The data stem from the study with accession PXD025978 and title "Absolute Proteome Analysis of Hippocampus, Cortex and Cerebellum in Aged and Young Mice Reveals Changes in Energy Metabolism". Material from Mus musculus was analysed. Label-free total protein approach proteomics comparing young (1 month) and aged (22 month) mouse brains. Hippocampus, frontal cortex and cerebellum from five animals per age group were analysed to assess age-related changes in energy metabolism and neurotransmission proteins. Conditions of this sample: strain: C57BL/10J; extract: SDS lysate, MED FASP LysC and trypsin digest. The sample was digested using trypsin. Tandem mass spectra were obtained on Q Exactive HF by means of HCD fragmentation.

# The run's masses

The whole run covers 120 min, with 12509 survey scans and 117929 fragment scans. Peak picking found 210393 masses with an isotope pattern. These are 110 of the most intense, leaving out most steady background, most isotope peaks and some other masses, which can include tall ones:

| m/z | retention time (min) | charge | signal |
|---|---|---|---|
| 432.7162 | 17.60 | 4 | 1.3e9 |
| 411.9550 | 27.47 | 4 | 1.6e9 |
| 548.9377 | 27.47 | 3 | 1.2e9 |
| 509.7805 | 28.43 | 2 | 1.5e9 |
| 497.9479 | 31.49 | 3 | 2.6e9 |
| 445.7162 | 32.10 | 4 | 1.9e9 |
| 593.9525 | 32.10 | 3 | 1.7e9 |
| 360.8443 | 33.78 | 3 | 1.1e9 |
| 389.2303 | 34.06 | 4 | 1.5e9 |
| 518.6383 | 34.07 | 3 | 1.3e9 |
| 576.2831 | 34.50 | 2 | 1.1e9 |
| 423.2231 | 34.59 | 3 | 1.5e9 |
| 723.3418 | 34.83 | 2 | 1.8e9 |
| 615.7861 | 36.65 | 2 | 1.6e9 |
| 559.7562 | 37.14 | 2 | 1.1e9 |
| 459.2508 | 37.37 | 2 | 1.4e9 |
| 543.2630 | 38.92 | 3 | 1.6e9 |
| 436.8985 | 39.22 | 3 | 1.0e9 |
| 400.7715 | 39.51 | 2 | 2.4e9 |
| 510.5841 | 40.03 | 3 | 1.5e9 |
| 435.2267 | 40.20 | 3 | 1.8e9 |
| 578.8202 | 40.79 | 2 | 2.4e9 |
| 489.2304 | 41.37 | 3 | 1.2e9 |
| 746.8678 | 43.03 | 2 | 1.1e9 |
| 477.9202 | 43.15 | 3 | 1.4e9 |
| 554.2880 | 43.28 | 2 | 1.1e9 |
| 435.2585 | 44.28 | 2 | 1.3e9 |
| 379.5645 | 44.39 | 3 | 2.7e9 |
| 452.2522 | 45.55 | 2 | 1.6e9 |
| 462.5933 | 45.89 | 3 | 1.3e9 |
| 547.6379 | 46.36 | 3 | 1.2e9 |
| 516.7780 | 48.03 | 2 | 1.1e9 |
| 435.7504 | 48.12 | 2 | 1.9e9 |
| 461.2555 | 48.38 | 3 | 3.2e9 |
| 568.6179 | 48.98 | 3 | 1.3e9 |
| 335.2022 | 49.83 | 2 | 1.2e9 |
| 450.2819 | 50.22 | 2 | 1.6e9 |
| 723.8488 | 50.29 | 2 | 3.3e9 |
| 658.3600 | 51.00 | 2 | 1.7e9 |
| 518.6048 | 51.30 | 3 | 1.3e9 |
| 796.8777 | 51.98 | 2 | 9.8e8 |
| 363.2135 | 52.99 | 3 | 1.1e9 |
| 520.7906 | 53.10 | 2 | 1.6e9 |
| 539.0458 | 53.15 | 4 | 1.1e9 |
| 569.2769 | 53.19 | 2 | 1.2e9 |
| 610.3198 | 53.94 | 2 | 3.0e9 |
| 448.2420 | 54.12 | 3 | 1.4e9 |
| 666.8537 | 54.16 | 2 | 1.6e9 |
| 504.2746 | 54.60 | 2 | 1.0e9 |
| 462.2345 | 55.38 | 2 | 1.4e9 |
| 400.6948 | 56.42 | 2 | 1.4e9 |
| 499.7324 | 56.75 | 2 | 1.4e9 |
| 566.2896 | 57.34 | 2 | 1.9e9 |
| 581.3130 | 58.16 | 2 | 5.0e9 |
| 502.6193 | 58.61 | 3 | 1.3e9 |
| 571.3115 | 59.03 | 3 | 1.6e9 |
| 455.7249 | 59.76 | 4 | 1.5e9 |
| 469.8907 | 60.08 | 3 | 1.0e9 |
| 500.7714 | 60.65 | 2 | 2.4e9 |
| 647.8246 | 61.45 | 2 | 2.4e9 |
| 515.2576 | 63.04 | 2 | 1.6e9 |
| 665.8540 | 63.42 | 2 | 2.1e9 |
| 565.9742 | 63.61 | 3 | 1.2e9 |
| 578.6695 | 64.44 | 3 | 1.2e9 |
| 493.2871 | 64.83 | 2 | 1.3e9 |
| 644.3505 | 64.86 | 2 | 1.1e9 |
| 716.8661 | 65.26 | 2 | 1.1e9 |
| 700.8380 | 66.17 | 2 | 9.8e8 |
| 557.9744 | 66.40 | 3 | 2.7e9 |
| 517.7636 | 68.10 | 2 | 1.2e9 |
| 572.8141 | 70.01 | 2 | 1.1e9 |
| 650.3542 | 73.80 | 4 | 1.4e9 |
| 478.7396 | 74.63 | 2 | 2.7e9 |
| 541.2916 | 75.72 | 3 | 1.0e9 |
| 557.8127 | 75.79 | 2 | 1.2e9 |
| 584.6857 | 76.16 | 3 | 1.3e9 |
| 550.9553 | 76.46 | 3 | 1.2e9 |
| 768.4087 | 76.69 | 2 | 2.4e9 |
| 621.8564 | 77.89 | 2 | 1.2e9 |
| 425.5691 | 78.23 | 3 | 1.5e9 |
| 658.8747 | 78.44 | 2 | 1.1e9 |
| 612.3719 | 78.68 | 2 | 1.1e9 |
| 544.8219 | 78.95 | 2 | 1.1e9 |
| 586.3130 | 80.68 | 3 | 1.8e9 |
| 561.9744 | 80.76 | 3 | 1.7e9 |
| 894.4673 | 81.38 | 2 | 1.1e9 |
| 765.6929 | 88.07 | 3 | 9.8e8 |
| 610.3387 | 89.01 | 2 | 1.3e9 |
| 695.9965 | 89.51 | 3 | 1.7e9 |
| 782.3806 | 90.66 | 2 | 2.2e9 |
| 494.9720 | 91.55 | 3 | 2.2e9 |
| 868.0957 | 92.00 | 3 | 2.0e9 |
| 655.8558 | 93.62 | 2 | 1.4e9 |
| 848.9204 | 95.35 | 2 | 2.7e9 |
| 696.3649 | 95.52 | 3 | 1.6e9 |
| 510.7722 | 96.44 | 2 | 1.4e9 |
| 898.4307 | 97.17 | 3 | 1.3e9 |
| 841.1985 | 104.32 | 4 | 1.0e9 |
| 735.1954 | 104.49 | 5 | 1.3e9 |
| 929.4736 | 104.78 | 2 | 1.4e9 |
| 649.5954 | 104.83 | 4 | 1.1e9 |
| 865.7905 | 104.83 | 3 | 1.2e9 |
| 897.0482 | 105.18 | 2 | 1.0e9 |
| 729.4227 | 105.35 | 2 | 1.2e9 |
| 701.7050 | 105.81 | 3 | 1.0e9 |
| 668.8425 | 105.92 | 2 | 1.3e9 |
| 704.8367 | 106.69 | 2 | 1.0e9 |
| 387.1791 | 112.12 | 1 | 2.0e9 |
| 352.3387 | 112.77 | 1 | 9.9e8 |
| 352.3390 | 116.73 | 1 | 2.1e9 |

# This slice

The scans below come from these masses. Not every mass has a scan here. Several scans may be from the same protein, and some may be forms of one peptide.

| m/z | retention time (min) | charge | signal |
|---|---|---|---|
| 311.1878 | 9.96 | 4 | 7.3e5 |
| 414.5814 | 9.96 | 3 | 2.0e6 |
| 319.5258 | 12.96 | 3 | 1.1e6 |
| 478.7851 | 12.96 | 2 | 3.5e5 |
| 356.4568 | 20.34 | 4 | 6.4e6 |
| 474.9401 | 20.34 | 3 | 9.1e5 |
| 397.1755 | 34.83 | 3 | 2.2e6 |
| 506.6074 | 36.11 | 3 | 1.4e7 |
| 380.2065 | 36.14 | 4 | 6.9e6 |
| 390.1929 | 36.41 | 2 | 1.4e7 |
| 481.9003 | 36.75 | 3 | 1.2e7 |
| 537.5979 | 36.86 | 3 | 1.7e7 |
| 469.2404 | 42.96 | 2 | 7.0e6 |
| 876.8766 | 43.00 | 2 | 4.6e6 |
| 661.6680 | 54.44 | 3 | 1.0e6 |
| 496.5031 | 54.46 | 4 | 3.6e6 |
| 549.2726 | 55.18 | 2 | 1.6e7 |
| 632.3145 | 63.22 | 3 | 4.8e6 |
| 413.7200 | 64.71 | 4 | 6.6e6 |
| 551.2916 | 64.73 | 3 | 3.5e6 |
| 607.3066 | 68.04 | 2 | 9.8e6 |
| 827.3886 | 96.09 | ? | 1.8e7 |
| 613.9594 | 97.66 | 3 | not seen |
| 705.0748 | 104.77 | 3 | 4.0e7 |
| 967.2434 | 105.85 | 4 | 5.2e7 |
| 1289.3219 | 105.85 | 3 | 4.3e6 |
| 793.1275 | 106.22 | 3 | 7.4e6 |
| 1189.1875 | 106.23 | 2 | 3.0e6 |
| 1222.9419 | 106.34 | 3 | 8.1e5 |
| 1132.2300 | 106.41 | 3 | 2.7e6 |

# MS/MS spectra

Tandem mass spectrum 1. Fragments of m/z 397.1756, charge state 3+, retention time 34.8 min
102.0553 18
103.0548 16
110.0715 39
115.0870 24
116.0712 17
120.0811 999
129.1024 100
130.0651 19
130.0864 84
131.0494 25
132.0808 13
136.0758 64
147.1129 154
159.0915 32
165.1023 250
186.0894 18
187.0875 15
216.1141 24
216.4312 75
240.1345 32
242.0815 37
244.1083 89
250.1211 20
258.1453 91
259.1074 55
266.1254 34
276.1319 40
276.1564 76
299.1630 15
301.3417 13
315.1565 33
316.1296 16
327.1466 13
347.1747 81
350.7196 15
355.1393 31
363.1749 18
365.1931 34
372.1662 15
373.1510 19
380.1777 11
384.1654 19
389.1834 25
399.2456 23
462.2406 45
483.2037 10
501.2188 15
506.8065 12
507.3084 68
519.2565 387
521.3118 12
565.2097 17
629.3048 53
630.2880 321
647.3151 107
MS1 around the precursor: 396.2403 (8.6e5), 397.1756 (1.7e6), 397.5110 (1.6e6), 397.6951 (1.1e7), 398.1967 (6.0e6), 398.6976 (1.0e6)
Best candidate: AGHVPYCDPCK
Reliability: 0.90
Assigned peaks:
ion	m/z
imm(H)	110.0715
y1-H2O	129.1024
y1-NH3	130.0864
imm(Y)	136.0758
y1	147.1129
y2	250.1211
b3	266.1254
y3	347.1747
b4	365.1931
b5	462.2406
y5	565.2097

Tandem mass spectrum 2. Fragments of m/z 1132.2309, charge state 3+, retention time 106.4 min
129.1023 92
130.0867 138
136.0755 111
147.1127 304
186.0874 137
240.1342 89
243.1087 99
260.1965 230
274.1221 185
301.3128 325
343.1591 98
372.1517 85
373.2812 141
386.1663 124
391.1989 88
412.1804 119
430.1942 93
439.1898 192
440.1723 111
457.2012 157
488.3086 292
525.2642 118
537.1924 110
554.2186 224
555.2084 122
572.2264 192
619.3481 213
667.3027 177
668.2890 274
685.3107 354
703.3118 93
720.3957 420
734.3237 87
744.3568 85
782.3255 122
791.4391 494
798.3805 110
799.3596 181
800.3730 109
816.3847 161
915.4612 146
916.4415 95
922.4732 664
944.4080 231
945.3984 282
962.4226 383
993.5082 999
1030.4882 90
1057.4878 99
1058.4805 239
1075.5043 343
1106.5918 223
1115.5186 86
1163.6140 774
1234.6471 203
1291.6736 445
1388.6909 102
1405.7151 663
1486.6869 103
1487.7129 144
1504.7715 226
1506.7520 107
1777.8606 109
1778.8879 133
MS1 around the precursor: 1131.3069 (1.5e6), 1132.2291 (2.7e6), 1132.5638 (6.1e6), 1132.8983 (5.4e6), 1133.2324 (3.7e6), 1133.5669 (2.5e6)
Best candidate: EAANADINYIGLDGSIGCLVNGAGLAMATMDIIK
Reliability: 0.99
Assigned peaks:
ion	m/z
y1-H2O	129.1023
y1-NH3	130.0867
imm(Y)	136.0755
y1	147.1127
int AN	186.0874
int NGA	243.1087
y2	260.1965
int IGC	274.1221
int DIN	343.1591
int ANAD	372.1517
y3	373.2812
b4	386.1663
int INY	391.1989
b5-H2O	439.1898
b5-NH3	440.1723
b5	457.2012
y4	488.3086
b6-H2O	554.2186
b6-NH3	555.2084
b6	572.2264
y5	619.3481
b7-H2O	667.3027
b7-NH3	668.2890
b7	685.3107
y6	720.3957
b8-NH3	782.3255
y7	791.4391
b8	799.3596
y8	922.4732
b9-H2O	944.4080
b9-NH3	945.3984
b9	962.4226
y9	993.5082
b10-H2O	1057.4878
b10-NH3	1058.4805
b10	1075.5043
y10	1106.5918
y11	1163.6140
y12	1234.6471
y13	1291.6736
y14-NH3	1388.6909
y14	1405.7151
b15-H2O	1486.6869
y15	1504.7715

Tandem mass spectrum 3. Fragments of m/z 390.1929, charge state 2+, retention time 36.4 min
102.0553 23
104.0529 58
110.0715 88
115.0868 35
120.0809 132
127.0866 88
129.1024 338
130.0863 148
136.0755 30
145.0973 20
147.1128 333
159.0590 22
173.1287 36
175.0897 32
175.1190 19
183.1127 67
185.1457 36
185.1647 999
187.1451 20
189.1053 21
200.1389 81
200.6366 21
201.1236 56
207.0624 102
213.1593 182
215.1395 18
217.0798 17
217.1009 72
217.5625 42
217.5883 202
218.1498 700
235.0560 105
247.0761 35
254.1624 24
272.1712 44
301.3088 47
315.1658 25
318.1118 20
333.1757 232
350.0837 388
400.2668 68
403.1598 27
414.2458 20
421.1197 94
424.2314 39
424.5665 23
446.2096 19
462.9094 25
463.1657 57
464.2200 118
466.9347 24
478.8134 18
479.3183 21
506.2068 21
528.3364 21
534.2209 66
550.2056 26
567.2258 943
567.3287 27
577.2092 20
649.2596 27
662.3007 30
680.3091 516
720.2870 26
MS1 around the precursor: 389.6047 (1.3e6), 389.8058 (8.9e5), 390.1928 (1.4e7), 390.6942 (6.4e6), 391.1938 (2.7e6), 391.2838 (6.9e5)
Best candidate: VLCMDAK
Reliability: 0.99
Assigned peaks:
ion	m/z
imm(M)	104.0529
y1-H2O	129.1024
y1-NH3	130.0863
y1	147.1128
a2	185.1647
int LC-CO	189.1053
y2-H2O	200.1389
y2-NH3	201.1236
int CM-CO	207.0624
b2	213.1593
int LC	217.1009
y2	218.1498
int CM	235.0560
int MD	247.0761
y3-H2O	315.1658
int MDA	318.1118
y3	333.1757
int CMD	350.0837
int CMDA	421.1197
y4-H2O	446.2096
int LCMD	463.1657
y4	464.2200
y5	567.2258
y6-H2O	662.3007
y6	680.3091

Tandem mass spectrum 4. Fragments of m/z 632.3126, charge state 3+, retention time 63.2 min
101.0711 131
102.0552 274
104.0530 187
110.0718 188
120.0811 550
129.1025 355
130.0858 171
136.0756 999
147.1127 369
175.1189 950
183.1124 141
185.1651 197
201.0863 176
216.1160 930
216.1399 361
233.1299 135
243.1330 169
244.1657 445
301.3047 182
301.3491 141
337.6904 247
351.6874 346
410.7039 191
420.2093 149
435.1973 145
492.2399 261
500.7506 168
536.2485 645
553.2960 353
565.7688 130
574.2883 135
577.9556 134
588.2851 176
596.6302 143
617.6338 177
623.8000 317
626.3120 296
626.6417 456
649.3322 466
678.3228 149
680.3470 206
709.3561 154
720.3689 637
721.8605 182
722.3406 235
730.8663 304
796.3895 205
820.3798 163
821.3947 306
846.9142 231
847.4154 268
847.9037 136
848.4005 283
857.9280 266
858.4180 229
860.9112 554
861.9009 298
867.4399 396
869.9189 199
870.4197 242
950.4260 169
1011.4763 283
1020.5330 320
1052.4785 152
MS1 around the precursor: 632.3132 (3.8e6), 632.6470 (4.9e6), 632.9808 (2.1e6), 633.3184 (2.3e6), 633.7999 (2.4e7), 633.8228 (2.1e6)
Best candidate: YPRREYYFAITMER
Reliability: 0.99
Assigned peaks:
ion	m/z
imm(E)	102.0552
imm(M)	104.0530
imm(F)	120.0811
imm(Y)	136.0756
y1	175.1189
a2	233.1299
b5^2	351.6874
y3	435.1973
y4	536.2485
y13^3	577.9556
b8^2	588.2851
b9^2	623.8000
precursor-H2O^3	626.3120
precursor-NH3^3	626.6417
y5	649.3322
b10^2	680.3470
y6	720.3689
b11-H2O^2	721.8605
b11^2	730.8663
b12^2	796.3895
b6-H2O	847.4154
b6-NH3	848.4005
y13-NH3^2	857.9280
b13^2	860.9112
y7	867.4399
b7-NH3	1011.4763

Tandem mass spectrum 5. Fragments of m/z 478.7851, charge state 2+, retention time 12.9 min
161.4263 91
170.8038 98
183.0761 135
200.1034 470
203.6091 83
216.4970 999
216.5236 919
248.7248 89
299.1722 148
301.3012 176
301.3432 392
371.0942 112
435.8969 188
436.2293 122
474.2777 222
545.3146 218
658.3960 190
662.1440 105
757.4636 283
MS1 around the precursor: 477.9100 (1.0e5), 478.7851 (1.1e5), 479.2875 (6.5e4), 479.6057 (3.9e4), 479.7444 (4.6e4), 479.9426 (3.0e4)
Best candidate: AQVLAGGRGK
Reliability: 0.90
Assigned peaks:
ion	m/z
b2-NH3	183.0761
b2	200.1034
b3	299.1722
y5	474.2777
y6	545.3146
y7	658.3960
y8	757.4636

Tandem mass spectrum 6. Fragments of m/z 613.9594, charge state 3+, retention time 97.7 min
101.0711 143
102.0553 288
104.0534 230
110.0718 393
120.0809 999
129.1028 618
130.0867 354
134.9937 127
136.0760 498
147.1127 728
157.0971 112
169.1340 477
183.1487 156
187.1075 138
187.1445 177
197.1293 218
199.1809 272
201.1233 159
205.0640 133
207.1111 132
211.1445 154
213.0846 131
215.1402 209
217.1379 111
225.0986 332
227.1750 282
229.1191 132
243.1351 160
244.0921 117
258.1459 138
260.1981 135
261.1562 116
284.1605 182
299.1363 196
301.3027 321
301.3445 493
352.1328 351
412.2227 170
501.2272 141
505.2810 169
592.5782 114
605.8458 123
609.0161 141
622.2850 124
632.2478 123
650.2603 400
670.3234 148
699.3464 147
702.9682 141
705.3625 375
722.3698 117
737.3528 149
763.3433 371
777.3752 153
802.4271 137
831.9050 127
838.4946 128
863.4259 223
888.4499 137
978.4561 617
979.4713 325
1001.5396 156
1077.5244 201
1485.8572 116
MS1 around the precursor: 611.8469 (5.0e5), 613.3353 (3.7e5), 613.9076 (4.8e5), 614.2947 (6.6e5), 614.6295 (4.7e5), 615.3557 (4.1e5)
Best candidate: M(ox)GFPSNIVDSAAENMIK
Reliability: 0.99
Assigned peaks:
ion	m/z
imm(E)	102.0553
imm(M)	104.0534
imm(F)	120.0809
y1-H2O	129.1028
y1-NH3	130.0867
y1	147.1127
b2	205.0640
y2	260.1981
int PSN	299.1363
b3	352.1328
y4	505.2810
b6-H2O	632.2478
b6	650.2603
b7-CH4SO	699.3464
y6	705.3625
b7	763.3433
y8	863.4259
y9	978.4561
y10	1077.5244

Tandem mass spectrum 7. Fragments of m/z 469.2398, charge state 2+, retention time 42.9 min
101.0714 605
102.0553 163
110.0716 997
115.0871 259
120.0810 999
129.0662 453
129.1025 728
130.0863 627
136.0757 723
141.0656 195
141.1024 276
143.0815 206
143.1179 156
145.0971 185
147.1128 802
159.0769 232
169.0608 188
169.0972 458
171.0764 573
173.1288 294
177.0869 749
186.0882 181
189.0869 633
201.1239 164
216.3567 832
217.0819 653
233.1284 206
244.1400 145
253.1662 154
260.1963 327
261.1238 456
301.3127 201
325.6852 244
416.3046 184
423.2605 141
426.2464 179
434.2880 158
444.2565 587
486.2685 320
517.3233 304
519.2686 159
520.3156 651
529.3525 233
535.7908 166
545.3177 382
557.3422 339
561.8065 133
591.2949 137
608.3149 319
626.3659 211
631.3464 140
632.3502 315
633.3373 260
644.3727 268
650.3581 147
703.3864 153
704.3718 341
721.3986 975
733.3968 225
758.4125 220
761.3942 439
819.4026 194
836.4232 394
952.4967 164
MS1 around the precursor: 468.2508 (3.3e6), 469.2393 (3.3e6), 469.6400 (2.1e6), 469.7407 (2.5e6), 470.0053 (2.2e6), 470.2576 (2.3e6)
Best candidate: TDLRFQSA
Reliability: 0.99
Assigned peaks:
ion	m/z
imm(Q)	101.0714
imm(F)	120.0810
y2-H2O	159.0769
y2	177.0869
a2	189.0869
b2	217.0819
b4	486.2685
int RFQS	519.2686
int LRFQ	545.3177
y5	608.3149
b5	633.3373
y6-H2O	703.3864
y6-NH3	704.3718
y6	721.3986
a6	733.3968
b6	761.3942
y7-NH3	819.4026
y7	836.4232

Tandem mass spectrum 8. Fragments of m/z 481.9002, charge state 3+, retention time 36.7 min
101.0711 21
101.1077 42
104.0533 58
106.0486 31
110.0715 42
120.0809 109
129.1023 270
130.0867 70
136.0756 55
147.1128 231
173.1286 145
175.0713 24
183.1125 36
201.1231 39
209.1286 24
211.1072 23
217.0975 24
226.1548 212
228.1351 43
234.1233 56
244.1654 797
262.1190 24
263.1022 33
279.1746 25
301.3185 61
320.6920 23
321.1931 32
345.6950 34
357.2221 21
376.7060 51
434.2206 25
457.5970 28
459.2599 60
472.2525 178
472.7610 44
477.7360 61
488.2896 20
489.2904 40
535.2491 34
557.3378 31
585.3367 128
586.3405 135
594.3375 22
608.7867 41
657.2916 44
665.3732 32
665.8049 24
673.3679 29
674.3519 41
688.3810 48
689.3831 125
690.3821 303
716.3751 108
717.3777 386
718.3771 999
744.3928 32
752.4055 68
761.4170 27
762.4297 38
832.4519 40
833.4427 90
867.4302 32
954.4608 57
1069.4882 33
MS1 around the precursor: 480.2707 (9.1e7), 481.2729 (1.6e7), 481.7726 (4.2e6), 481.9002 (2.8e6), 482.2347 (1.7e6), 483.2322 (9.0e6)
Best candidate: INFDSN(deam)SAYRQK
Reliability: 0.99
Assigned peaks:
ion	m/z
imm(Q)	101.0711
imm(K)	101.1077
imm(F)	120.0809
y1-H2O	129.1023
y1-NH3	130.0867
imm(Y)	136.0756
y1	147.1128
b2-NH3	211.1072
b2	228.1351
y6^2	376.7060
y7^2	434.2206
y8^2	477.7360
y9^2	535.2491
y4	594.3375
y10^2	608.7867
y11-NH3^2	657.2916
y5	665.3732
y11^2	665.8049
y6	752.4055
y7	867.4302
y8	954.4608
y9	1069.4882

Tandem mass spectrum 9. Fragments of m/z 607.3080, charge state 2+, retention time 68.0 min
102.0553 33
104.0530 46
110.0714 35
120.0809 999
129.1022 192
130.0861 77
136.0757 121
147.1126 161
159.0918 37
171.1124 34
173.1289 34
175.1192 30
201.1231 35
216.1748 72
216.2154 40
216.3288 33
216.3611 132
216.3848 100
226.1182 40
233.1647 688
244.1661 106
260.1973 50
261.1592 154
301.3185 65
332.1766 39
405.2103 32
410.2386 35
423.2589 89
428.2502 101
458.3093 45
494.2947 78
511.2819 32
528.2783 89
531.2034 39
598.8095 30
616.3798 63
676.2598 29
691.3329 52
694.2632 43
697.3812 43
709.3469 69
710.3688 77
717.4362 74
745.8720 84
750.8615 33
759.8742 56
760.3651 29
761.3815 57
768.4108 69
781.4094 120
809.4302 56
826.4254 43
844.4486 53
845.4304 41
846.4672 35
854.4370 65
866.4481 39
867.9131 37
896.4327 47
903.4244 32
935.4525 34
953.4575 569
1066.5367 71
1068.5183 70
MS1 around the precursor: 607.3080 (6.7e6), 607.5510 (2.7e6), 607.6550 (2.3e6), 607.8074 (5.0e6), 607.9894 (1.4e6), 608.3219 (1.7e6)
Best candidate: FLGDASEAYLK
Reliability: 0.99
Assigned peaks:
ion	m/z
imm(E)	102.0553
imm(F)	120.0809
y1-H2O	129.1022
y1-NH3	130.0861
imm(Y)	136.0757
y1	147.1126
int LG	171.1124
a2	233.1647
y2	260.1973
b2	261.1592
y3	423.2589
y4	494.2947
y6	710.3688
y7	781.4094
y8	896.4327
y9-H2O	935.4525
y9	953.4575
y10	1066.5367

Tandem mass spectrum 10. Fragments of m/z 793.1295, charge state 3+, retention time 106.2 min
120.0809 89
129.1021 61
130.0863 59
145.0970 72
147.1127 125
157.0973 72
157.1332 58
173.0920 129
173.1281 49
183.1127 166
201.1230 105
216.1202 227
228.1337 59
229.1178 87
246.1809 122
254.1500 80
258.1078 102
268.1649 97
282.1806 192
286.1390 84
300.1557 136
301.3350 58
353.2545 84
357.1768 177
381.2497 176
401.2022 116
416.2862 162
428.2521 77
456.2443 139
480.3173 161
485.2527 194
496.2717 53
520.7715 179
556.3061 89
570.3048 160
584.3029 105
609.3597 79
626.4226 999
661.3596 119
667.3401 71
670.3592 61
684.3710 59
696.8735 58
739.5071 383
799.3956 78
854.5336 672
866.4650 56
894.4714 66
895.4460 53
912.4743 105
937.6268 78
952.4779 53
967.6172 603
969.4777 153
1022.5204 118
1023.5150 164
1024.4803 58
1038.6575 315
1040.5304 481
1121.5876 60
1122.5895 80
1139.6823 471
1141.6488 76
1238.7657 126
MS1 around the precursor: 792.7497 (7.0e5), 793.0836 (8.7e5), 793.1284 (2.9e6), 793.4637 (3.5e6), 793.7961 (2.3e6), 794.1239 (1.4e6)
Best candidate: VGEAVQNTLGAVVTAIDIPLGLVK
Reliability: 0.99
Assigned peaks:
ion	m/z
a2	129.1021
y1-NH3	130.0863
int TA-CO	145.0970
y1	147.1127
b2	157.0973
int TA	173.0920
int VT-CO	173.1281
int VT-H2O	183.1127
int VT	201.1230
int VQ	228.1337
int ID	229.1178
y2	246.1809
int GEA	258.1078
int PLG	268.1649
b3	286.1390
int EAV	300.1557
b4	357.1768
int IPLG	381.2497
int TAID	401.2022
y4	416.2862
a5	428.2521
b5	456.2443
int PLGLV	480.3173
a6	556.3061
b6	584.3029
y6	626.4226
y7	739.5071
b8	799.3956
y8	854.5336
b9-H2O	894.4714
b9-NH3	895.4460
b9	912.4743
b10-NH3	952.4779
y9	967.6172
b11-H2O	1022.5204
b11-NH3	1023.5150
y10	1038.6575
b11	1040.5304
b12-H2O	1121.5876
b12-H2O+i	1122.5895
y12	1238.7657

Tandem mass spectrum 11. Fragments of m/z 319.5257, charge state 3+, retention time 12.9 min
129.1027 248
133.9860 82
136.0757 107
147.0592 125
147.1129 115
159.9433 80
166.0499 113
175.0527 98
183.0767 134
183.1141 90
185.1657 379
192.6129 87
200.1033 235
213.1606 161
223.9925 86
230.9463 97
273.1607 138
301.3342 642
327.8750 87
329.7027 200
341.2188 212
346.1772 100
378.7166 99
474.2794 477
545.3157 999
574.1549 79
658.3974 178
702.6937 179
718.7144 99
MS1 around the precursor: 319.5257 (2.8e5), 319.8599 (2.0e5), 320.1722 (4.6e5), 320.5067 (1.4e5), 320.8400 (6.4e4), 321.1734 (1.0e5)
Same neutral mass as scan 5, at another charge and at about the same time. Shared peaks include that scan's b2, y5, y6 and y7.
Best candidate: AQVLAGGRGK
Reliability: 0.99
Assigned peaks:
ion	m/z
y1-H2O	129.1027
y1	147.1129
b2-NH3	183.0767
int VL-CO	185.1657
b2	200.1033
int VL	213.1606
y6^2	273.1607
y7^2	329.7027
int QVL	341.2188
y5	474.2794
y6	545.3157
y7	658.3974

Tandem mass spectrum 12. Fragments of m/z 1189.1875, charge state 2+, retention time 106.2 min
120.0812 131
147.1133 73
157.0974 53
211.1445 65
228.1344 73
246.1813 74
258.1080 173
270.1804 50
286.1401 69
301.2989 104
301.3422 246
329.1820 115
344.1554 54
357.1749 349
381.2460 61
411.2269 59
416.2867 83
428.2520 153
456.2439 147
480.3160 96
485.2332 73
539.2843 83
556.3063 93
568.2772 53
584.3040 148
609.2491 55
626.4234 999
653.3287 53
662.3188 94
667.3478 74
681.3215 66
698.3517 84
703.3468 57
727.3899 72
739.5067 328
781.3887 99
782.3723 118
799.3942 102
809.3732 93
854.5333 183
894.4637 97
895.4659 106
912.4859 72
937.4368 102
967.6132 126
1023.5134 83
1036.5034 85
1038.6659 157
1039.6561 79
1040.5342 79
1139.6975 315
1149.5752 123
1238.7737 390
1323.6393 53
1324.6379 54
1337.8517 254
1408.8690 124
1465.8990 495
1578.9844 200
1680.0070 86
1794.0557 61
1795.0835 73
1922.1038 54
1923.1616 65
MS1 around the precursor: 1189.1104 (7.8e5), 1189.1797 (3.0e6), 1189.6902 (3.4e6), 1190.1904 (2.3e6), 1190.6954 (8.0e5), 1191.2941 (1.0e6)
Same neutral mass as scan 10, in a different charge state and at about the same time. Shared peaks include that scan's y2, y4, y6, y7, y8, y9, y10 and y12.
Best candidate: VGEAVQNTLGAVVTAIDIPLGLVK
Reliability: 0.99
Assigned peaks:
ion	m/z
y1	147.1133
b2	157.0974
int IP	211.1445
int VQ	228.1344
y2	246.1813
int GEA	258.1080
int AVV	270.1804
b3	286.1401
a4	329.1820
int QNT	344.1554
b4	357.1749
y4	416.2867
a5	428.2520
b5	456.2439
int PLGLV	480.3160
a6	556.3063
b6	584.3040
y6	626.4234
b7-NH3	681.3215
b7	698.3517
y7	739.5067
b8-H2O	781.3887
b8-NH3	782.3723
b8	799.3942
y8	854.5333
b9-H2O	894.4637
b9-NH3	895.4659
b9	912.4859
y9	967.6132
b11-NH3	1023.5134
y10	1038.6659
b11	1040.5342
y11	1139.6975
y12	1238.7737
y13	1337.8517
y14	1408.8690
y15	1465.8990
y16	1578.9844
y17	1680.0070
y18	1794.0557
y19	1922.1038

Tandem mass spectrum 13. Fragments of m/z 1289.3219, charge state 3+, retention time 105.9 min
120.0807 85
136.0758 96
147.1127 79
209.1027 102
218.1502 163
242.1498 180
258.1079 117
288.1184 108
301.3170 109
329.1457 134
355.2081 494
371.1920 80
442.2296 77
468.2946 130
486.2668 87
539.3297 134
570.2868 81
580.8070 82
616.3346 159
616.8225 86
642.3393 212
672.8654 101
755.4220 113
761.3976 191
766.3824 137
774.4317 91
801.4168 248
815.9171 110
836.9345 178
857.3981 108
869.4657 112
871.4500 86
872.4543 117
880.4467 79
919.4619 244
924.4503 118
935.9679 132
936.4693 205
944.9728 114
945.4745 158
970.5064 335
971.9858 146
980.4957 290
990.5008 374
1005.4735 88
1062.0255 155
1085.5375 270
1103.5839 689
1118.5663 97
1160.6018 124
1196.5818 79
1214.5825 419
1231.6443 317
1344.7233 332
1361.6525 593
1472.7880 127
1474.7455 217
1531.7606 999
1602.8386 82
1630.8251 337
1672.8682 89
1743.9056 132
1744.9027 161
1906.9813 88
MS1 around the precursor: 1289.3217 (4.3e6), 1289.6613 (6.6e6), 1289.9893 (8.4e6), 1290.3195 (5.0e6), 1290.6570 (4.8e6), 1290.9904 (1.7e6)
Best candidate: TDLRFQSAAIGALQEASEAYLVGLFEDTNLCAIHAK
Reliability: 0.99
Assigned peaks:
ion	m/z
imm(F)	120.0807
imm(Y)	136.0758
y1	147.1127
int HA	209.1027
y2	218.1502
int LQ	242.1498
int QE	258.1079
int EAS	288.1184
int QEA	329.1457
y3	355.2081
int LQE	371.1920
int ALQE	442.2296
y4	468.2946
b4	486.2668
y5	539.3297
b11^2	580.8070
y6	642.3393
b13^2	672.8654
y7	755.4220
b6	761.3976
y14^2	766.3824
b15^2	801.4168
y15^2	815.9171
b16^2	836.9345
y8	869.4657
b17-H2O^2	871.4500
y16^2	872.4543
b17^2	880.4467
b8	919.4619
b18-H2O^2	935.9679
b18-NH3^2	936.4693
b18^2	944.9728
y17-NH3^2	945.4745
y9	970.5064
b19-NH3^2	971.9858
b19^2	980.4957
b9	990.5008
b20^2	1062.0255
y10	1085.5375
b10	1103.5839
b21^2	1118.5663
b11	1160.6018
y11-H2O	1196.5818
y11	1214.5825
b12	1231.6443
b13	1344.7233
y12	1361.6525
b14	1472.7880
y13	1474.7455
y14	1531.7606
y15	1630.8251
b16	1672.8682
y16	1743.9056
y16+i	1744.9027
y17	1906.9813

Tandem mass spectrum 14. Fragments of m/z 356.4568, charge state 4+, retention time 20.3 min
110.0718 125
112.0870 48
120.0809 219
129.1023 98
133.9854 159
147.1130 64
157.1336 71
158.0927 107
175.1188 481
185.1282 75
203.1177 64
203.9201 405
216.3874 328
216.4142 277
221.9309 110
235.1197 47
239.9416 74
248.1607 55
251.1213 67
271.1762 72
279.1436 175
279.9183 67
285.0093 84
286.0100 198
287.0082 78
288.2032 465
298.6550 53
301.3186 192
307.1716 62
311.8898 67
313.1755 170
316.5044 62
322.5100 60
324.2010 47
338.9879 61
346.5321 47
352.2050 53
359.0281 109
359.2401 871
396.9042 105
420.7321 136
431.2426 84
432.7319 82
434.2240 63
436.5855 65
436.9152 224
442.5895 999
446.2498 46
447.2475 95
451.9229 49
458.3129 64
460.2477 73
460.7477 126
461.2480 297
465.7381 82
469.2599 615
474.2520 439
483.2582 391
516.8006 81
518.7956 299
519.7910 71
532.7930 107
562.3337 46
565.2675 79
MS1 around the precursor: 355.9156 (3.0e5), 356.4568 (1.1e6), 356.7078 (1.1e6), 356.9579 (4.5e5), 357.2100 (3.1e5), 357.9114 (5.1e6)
Best candidate: PHRYRPGTVALR
Reliability: 0.99
Assigned peaks:
ion	m/z
imm(H)	110.0718
imm(R-NH3)	112.0870
int AL-CO	157.1336
y1-NH3	158.0927
y1	175.1188
int AL	185.1282
b2	235.1197
y2-NH3	271.1762
y2	288.2032
b8^3	322.5100
precursor-NH3^4	352.2050
y3	359.2401
y10^3	396.9042
b7^2	432.7319
y11^3	442.5895
y4	458.3129
b8-H2O^2	474.2520
b8^2	483.2582
y9^2	516.8006
b9^2	532.7930

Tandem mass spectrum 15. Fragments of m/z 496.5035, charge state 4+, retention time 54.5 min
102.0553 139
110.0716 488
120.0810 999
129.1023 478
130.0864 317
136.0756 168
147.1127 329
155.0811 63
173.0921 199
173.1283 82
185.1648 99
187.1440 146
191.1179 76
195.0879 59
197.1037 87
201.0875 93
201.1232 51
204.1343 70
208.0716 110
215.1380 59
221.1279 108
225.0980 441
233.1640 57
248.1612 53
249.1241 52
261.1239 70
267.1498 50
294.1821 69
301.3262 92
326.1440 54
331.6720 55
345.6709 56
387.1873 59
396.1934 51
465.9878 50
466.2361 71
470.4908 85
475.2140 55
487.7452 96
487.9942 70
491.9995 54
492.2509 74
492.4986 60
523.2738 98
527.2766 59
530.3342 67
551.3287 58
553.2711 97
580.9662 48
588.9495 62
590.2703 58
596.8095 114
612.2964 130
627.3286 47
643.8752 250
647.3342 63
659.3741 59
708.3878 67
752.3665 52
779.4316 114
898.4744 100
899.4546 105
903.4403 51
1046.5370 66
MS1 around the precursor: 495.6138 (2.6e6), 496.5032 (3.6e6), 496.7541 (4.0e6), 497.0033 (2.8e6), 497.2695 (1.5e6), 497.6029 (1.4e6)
Best candidate: SHTLNHTFFYGREVFK
Reliability: 0.99
Assigned peaks:
ion	m/z
imm(E)	102.0553
imm(H)	110.0716
imm(F)	120.0810
y1-H2O	129.1023
y1-NH3	130.0864
imm(Y)	136.0756
y1	147.1127
int TL-CO	187.1440
a2	197.1037
int TL	215.1380
int TF-CO	221.1279
b2	225.0980
int TF	249.1241
y2	294.1821
b3	326.1440
b6^2	345.6709
b7-H2O^2	387.1873
b7^2	396.1934
precursor-H2O^4	491.9995
precursor-NH3^4	492.2509
precursor-NH3^4+i	492.4986
y8^2	523.2738
b5	553.2711
y9^2	596.8095
y10^2	647.3342
y7	898.4744

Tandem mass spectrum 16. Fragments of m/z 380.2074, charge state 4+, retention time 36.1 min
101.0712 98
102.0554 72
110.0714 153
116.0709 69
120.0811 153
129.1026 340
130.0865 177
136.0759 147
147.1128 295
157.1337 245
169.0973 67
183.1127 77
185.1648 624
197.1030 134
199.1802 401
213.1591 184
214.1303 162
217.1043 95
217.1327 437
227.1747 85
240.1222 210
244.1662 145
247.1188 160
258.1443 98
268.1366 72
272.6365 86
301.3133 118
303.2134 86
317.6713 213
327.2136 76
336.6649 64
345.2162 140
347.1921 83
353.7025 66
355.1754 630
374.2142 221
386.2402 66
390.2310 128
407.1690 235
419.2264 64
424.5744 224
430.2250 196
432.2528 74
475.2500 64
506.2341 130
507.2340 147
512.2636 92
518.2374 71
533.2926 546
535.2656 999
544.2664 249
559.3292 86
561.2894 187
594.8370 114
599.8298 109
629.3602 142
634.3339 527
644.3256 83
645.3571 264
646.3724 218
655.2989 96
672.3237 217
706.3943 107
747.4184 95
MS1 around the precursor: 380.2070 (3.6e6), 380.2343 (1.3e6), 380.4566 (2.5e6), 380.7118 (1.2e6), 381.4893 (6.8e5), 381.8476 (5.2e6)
Best candidate: GRICNQVLVCERK
Reliability: 0.99
Assigned peaks:
ion	m/z
imm(Q)	101.0712
imm(E)	102.0554
y1-H2O	129.1026
y1-NH3	130.0865
y1	147.1128
b2-NH3	197.1030
b2	214.1303
y4^2	268.1366
b5^2	272.6365
y2	303.2134
y5^2	317.6713
b3	327.2136
b6^2	336.6649
y6^2	374.2142
b4	430.2250
y3	432.2528
y4-NH3	518.2374
y4	535.2656
b5	544.2664
y5	634.3339
y11-NH3^2	644.3256
b6-NH3	655.2989
b6	672.3237
y6	747.4184

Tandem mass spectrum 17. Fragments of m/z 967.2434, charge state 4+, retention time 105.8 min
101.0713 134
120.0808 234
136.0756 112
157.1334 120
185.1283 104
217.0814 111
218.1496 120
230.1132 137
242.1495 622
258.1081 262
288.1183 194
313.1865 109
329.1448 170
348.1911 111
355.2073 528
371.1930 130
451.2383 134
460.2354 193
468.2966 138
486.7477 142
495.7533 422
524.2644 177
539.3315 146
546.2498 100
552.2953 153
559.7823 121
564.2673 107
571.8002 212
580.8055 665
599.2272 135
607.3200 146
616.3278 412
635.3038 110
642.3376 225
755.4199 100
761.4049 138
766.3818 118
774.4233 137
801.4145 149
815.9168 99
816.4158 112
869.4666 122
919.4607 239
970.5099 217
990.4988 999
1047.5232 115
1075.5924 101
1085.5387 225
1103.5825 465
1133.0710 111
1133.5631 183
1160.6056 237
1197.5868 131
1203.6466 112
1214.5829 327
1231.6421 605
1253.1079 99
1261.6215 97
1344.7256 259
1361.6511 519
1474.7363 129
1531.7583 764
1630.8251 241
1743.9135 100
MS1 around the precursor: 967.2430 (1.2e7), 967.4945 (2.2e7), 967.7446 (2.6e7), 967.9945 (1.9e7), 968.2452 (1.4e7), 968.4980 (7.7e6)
The same neutral mass as scan 13, in a different charge state and at about the same time. Recurring here: scan 13's y11, y12, y13, y14, y14^2, y15, y15^2 and y16.
Best candidate: TDLRFQSAAIGALQEASEAYLVGLFEDTNLCAIHAK
Reliability: 0.99
Assigned peaks:
ion	m/z
imm(Q)	101.0713
imm(F)	120.0808
imm(Y)	136.0756
int AI-CO	157.1334
int AI	185.1283
b2	217.0814
y2	218.1496
int SAA	230.1132
int LQ	242.1495
int QE	258.1081
int EAS	288.1183
int ALQ	313.1865
int QEA	329.1448
int AYL	348.1911
y3	355.2073
int LQE	371.1930
b8^2	460.2354
y4	468.2966
b9-H2O^2	486.7477
b9^2	495.7533
y5	539.3315
b10^2	552.2953
b11-H2O^2	571.8002
b11^2	580.8055
b12-H2O^2	607.3200
b12^2	616.3278
y6	642.3376
y7	755.4199
y14^2	766.3818
b15^2	801.4145
y15^2	815.9168
y15^2+i	816.4158
y8	869.4666
b8	919.4607
y9	970.5099
b9	990.4988
a10	1075.5924
y10	1085.5387
b10	1103.5825
y21^2	1133.0710
y21^2+i	1133.5631
b11	1160.6056
y22^2	1197.5868
a12	1203.6466
y11	1214.5829
b12	1231.6421
y23-NH3^2	1253.1079
y23^2	1261.6215
b13	1344.7256
y12	1361.6511
y13	1474.7363
y14	1531.7583
y15	1630.8251
y16	1743.9135

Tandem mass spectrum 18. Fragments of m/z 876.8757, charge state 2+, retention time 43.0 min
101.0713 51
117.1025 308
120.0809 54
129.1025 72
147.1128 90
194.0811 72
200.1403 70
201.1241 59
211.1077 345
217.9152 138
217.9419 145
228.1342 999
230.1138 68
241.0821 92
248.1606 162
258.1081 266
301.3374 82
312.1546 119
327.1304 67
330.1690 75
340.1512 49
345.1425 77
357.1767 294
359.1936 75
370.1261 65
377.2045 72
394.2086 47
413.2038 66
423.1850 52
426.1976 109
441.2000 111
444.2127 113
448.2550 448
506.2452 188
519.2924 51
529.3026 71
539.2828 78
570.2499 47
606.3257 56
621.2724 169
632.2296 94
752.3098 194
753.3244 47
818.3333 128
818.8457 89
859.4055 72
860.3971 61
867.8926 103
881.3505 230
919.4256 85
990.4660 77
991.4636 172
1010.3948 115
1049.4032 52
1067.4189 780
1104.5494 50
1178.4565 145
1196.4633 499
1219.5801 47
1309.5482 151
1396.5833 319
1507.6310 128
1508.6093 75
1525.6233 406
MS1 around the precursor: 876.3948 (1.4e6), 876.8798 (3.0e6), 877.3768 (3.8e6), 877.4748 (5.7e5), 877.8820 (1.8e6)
Best candidate: VQESLEGEEMDEETK
Reliability: 0.99
Assigned peaks:
ion	m/z
imm(Q)	101.0713
y1-H2O	129.1025
y1	147.1128
a2	200.1403
int SL	201.1241
b2-NH3	211.1077
b2	228.1342
int QE-CO	230.1138
y2	248.1606
int QE	258.1081
int QES-H2O	327.1304
b3-NH3	340.1512
int QES	345.1425
b3	357.1767
y3-H2O	359.1936
y3	377.2045
b4-H2O	426.1976
b4	444.2127
y4	506.2452
b5-H2O	539.2828
y5	621.2724
y6	752.3098
y14-H2O^2	818.3333
y7	881.3505
y8	1010.3948
y9-H2O	1049.4032
y9	1067.4189
y10-H2O	1178.4565
y10	1196.4633
y11	1309.5482
y12	1396.5833
y13	1525.6233

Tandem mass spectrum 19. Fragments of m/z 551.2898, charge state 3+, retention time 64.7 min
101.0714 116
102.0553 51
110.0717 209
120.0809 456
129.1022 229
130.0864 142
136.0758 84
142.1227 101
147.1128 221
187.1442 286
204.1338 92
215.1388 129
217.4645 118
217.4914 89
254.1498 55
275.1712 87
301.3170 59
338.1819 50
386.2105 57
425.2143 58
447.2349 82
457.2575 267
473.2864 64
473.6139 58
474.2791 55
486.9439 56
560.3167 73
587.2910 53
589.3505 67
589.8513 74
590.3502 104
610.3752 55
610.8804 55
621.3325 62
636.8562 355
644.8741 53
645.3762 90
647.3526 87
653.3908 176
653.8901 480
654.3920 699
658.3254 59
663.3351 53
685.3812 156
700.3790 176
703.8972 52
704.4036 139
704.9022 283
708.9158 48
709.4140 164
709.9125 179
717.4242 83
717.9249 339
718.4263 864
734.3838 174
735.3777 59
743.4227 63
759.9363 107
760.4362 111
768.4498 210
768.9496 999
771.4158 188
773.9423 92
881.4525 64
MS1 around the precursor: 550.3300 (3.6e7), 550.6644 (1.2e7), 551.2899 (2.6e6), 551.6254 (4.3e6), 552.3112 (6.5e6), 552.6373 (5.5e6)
Best candidate: LGRFPEAFSSIHYK
Reliability: 0.99
Assigned peaks:
ion	m/z
imm(E)	102.0553
imm(H)	110.0717
imm(F)	120.0809
y1-H2O	129.1022
y1-NH3	130.0864
imm(Y)	136.0758
y1	147.1128
int SIH	338.1819
b7^2	386.2105
int SSIH	425.2143
y3	447.2349
b4-NH3	457.2575
b4	474.2791
y4	560.3167
y5	647.3526
y11^2	663.3351
b6	700.3790
y6	734.3838
a7	743.4227
b7	771.4158
y7	881.4525

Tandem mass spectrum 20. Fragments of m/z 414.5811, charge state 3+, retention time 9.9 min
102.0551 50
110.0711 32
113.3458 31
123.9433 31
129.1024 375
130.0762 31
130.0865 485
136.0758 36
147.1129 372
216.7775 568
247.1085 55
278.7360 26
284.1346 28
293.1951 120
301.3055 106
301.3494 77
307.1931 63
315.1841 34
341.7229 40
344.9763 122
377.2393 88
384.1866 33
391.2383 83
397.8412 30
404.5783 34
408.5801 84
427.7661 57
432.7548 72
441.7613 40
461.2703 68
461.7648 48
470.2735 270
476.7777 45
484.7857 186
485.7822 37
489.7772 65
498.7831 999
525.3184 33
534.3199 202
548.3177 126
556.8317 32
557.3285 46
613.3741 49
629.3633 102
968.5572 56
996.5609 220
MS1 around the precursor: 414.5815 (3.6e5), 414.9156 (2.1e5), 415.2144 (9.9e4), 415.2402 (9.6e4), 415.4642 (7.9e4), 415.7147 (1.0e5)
Best candidate: VARKSAPATGGVK
Reliability: 0.99
Assigned peaks:
ion	m/z
y1-H2O	129.1024
y1-NH3	130.0865
y1	147.1129
b6^2	307.1931
y7^2	315.1841
int PATGG	384.1866
b8^2	391.2383
precursor-H2O^3	408.5801
b9-H2O^2	432.7548
b9^2	441.7613
y5	461.2703
b10^2	470.2735
b11-H2O^2	489.7772
b11^2	498.7831
b5-NH3	525.3184
b12^2	548.3177
b6	613.3741
y7	629.3633
b11	996.5609

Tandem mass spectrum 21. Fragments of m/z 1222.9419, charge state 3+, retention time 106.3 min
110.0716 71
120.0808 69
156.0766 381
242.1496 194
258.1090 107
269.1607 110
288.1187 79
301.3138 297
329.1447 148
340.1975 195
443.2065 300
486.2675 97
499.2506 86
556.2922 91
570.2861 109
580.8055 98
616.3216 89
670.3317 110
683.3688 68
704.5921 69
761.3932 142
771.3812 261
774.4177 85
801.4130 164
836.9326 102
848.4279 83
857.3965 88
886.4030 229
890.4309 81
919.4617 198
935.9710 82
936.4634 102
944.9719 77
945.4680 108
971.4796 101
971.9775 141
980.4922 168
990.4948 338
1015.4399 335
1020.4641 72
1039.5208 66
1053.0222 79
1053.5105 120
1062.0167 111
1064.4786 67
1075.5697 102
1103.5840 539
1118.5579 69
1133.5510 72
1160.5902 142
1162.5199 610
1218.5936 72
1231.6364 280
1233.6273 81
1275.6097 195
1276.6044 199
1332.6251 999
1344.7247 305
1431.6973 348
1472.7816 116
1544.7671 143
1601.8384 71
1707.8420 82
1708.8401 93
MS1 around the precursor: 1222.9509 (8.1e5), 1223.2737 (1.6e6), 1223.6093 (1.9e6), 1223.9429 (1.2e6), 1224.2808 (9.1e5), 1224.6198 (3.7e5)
Relative to scan 13, this peptide measures about 199.14 Da lighter. Recurring here: scan 13's b13, b14, b15^2, b16^2, b18^2, b19^2, b20^2 and b21^2. Shifted by that mass: that scan's y4 to 269.1607 (y2 here), y5 to 340.1975 (y3 here), y6 to 443.2065 (y4 here), y7 to 556.2922 (y5 here), y8 to 670.3317 (y6 here).
Best candidate: TDLRFQSAAIGALQEASEAYLVGLFEDTNLCAIH
Reliability: 0.99
Assigned peaks:
ion	m/z
imm(H)	110.0716
imm(F)	120.0808
y1	156.0766
int LQ	242.1496
int QE	258.1090
y2	269.1607
int EAS	288.1187
int QEA	329.1447
y3	340.1975
y4	443.2065
b4	486.2675
y5	556.2922
b11^2	580.8055
b12^2	616.3216
y6	670.3317
b6	761.3932
y7	771.3812
b15^2	801.4130
b16^2	836.9326
b7	848.4279
y8	886.4030
b8	919.4617
b18-H2O^2	935.9710
b18-NH3^2	936.4634
b18^2	944.9719
y17-H2O^2	945.4680
b19-H2O^2	971.4796
b19-NH3^2	971.9775
b19^2	980.4922
b9	990.4948
y9	1015.4399
b20-H2O^2	1053.0222
b20-NH3^2	1053.5105
b20^2	1062.0167
b10	1103.5840
b21^2	1118.5579
b11	1160.5902
y10	1162.5199
y22^2	1218.5936
b12	1231.6364
y11	1275.6097
y11+i	1276.6044
y12	1332.6251
b13	1344.7247
y13	1431.6973
b14	1472.7816
y14	1544.7671
b15	1601.8384
y15	1707.8420
y15+i	1708.8401

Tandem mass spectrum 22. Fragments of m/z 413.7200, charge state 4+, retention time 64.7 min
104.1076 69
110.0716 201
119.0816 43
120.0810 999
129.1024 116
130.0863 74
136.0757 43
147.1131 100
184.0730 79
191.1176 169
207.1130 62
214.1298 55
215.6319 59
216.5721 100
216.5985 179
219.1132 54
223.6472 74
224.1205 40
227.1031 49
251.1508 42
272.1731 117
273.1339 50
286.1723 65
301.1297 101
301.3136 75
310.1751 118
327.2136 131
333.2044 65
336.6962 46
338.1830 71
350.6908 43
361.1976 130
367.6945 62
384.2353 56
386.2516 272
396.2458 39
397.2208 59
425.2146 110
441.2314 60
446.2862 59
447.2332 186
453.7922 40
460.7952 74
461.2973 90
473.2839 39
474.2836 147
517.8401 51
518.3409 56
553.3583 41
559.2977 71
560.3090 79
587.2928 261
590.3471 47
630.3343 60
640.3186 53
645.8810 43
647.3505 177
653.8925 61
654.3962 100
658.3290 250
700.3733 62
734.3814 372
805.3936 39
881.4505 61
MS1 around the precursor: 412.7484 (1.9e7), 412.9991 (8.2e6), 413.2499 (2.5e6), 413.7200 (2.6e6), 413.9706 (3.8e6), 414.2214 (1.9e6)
Same neutral mass as scan 19, in a different charge state and at about the same time. The peaks in common include scan 19's b4, b6, y1, y3, y5, y6 and y7.
Best candidate: LGRFPEAFSSIHYK
Reliability: 0.99
Assigned peaks:
ion	m/z
imm(H)	110.0716
imm(F)	120.0810
y1-H2O	129.1024
y1-NH3	130.0863
imm(Y)	136.0757
y1	147.1131
int AF-CO	191.1176
int GR	214.1298
int AF	219.1132
y3^2	224.1205
int PE	227.1031
int IH	251.1508
int HY-CO	273.1339
b5^2	286.1723
int HY	301.1297
y2	310.1751
b3	327.2136
int SIH	338.1830
b6^2	350.6908
int GRF	361.1976
y6^2	367.6945
int SSIH	425.2146
y7^2	441.2314
a4	446.2862
y3	447.2332
b4	474.2836
y5	647.3505
b6	700.3733
y6	734.3814
y7	881.4505

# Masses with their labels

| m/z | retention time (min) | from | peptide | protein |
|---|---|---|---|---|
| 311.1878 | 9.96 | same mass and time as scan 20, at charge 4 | VARKSAPATGGVK | a variant or close relative of H3-3a |
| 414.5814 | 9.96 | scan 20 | VARKSAPATGGVK | a variant or close relative of H3-3a |
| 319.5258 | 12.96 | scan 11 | AQVLAGGRGK | Sucla2 |
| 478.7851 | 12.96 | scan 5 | AQVLAGGRGK | Sucla2 |
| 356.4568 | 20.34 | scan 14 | PHRYRPGTVALR | H3-3a (or a close relative) |
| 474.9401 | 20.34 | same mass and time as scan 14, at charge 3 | PHRYRPGTVALR | H3-3a (or a close relative) |
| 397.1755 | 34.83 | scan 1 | AGHVPYCDPCK | Zfyve1 |
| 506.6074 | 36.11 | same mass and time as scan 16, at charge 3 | GRICNQVLVCERK | Sucla2 |
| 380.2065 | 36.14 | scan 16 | GRICNQVLVCERK | Sucla2 |
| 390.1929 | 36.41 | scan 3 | VLCMDAK | Sucla2 |
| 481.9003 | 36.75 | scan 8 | INFDSN(deam)SAYRQK | Sucla2 |
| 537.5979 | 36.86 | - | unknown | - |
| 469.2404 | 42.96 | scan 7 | TDLRFQSA | H3-3a (or a close relative) |
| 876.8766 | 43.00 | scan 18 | VQESLEGEEMDEETK | Zfyve1 |
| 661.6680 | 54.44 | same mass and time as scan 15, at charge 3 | SHTLNHTFFYGREVFK | Zfyve1 |
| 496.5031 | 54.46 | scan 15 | SHTLNHTFFYGREVFK | Zfyve1 |
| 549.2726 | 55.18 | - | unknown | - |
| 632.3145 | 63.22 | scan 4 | YPRREYYFAITMER | Sucla2 |
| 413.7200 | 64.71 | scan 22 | LGRFPEAFSSIHYK | Zfyve1 |
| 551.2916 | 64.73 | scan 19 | LGRFPEAFSSIHYK | Zfyve1 |
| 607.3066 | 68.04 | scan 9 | FLGDASEAYLK | Zfyve1 |
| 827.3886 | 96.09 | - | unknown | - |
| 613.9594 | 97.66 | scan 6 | M(ox)GFPSNIVDSAAENMIK | Sucla2 |
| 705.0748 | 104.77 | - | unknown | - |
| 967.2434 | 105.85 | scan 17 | TDLRFQSAAIGALQEASEAYLVGLFEDTNLCAIHAK | H3-3a (or a close relative) |
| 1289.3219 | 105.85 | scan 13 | TDLRFQSAAIGALQEASEAYLVGLFEDTNLCAIHAK | H3-3a (or a close relative) |
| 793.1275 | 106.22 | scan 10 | VGEAVQNTLGAVVTAIDIPLGLVK | Zfyve1 |
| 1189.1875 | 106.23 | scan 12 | VGEAVQNTLGAVVTAIDIPLGLVK | Zfyve1 |
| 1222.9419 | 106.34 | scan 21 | TDLRFQSAAIGALQEASEAYLVGLFEDTNLCAIH | H3-3a (or a close relative) |
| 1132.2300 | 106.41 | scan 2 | EAANADINYIGLDGSIGCLVNGAGLAMATMDIIK | Sucla2 |

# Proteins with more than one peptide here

- Scans 1, 9, 10, 12, 15, 18, 19 and 22: 6 peptides of Zinc finger FYVE domain-containing protein 1 (Zfyve1, Q810J8). These scans cover residues 65-75, 126-140, 194-209, 279-289, 347-360 and 681-704 of its 777 residues.
- Scans 2, 3, 4, 5, 6, 8, 11 and 16: 7 peptides of Succinate--CoA ligase [ADP-forming] subunit beta, mitochondrial (Sucla2, Q9Z2I9). These scans cover residues 99-108, 149-175, 226-242, 268-286 and 303-336 of its 463 residues.
- Scans 7, 13, 14, 17, 20 and 21: 5 peptides of Histone H3.3 (H3-3a, P84244) or of its close relatives.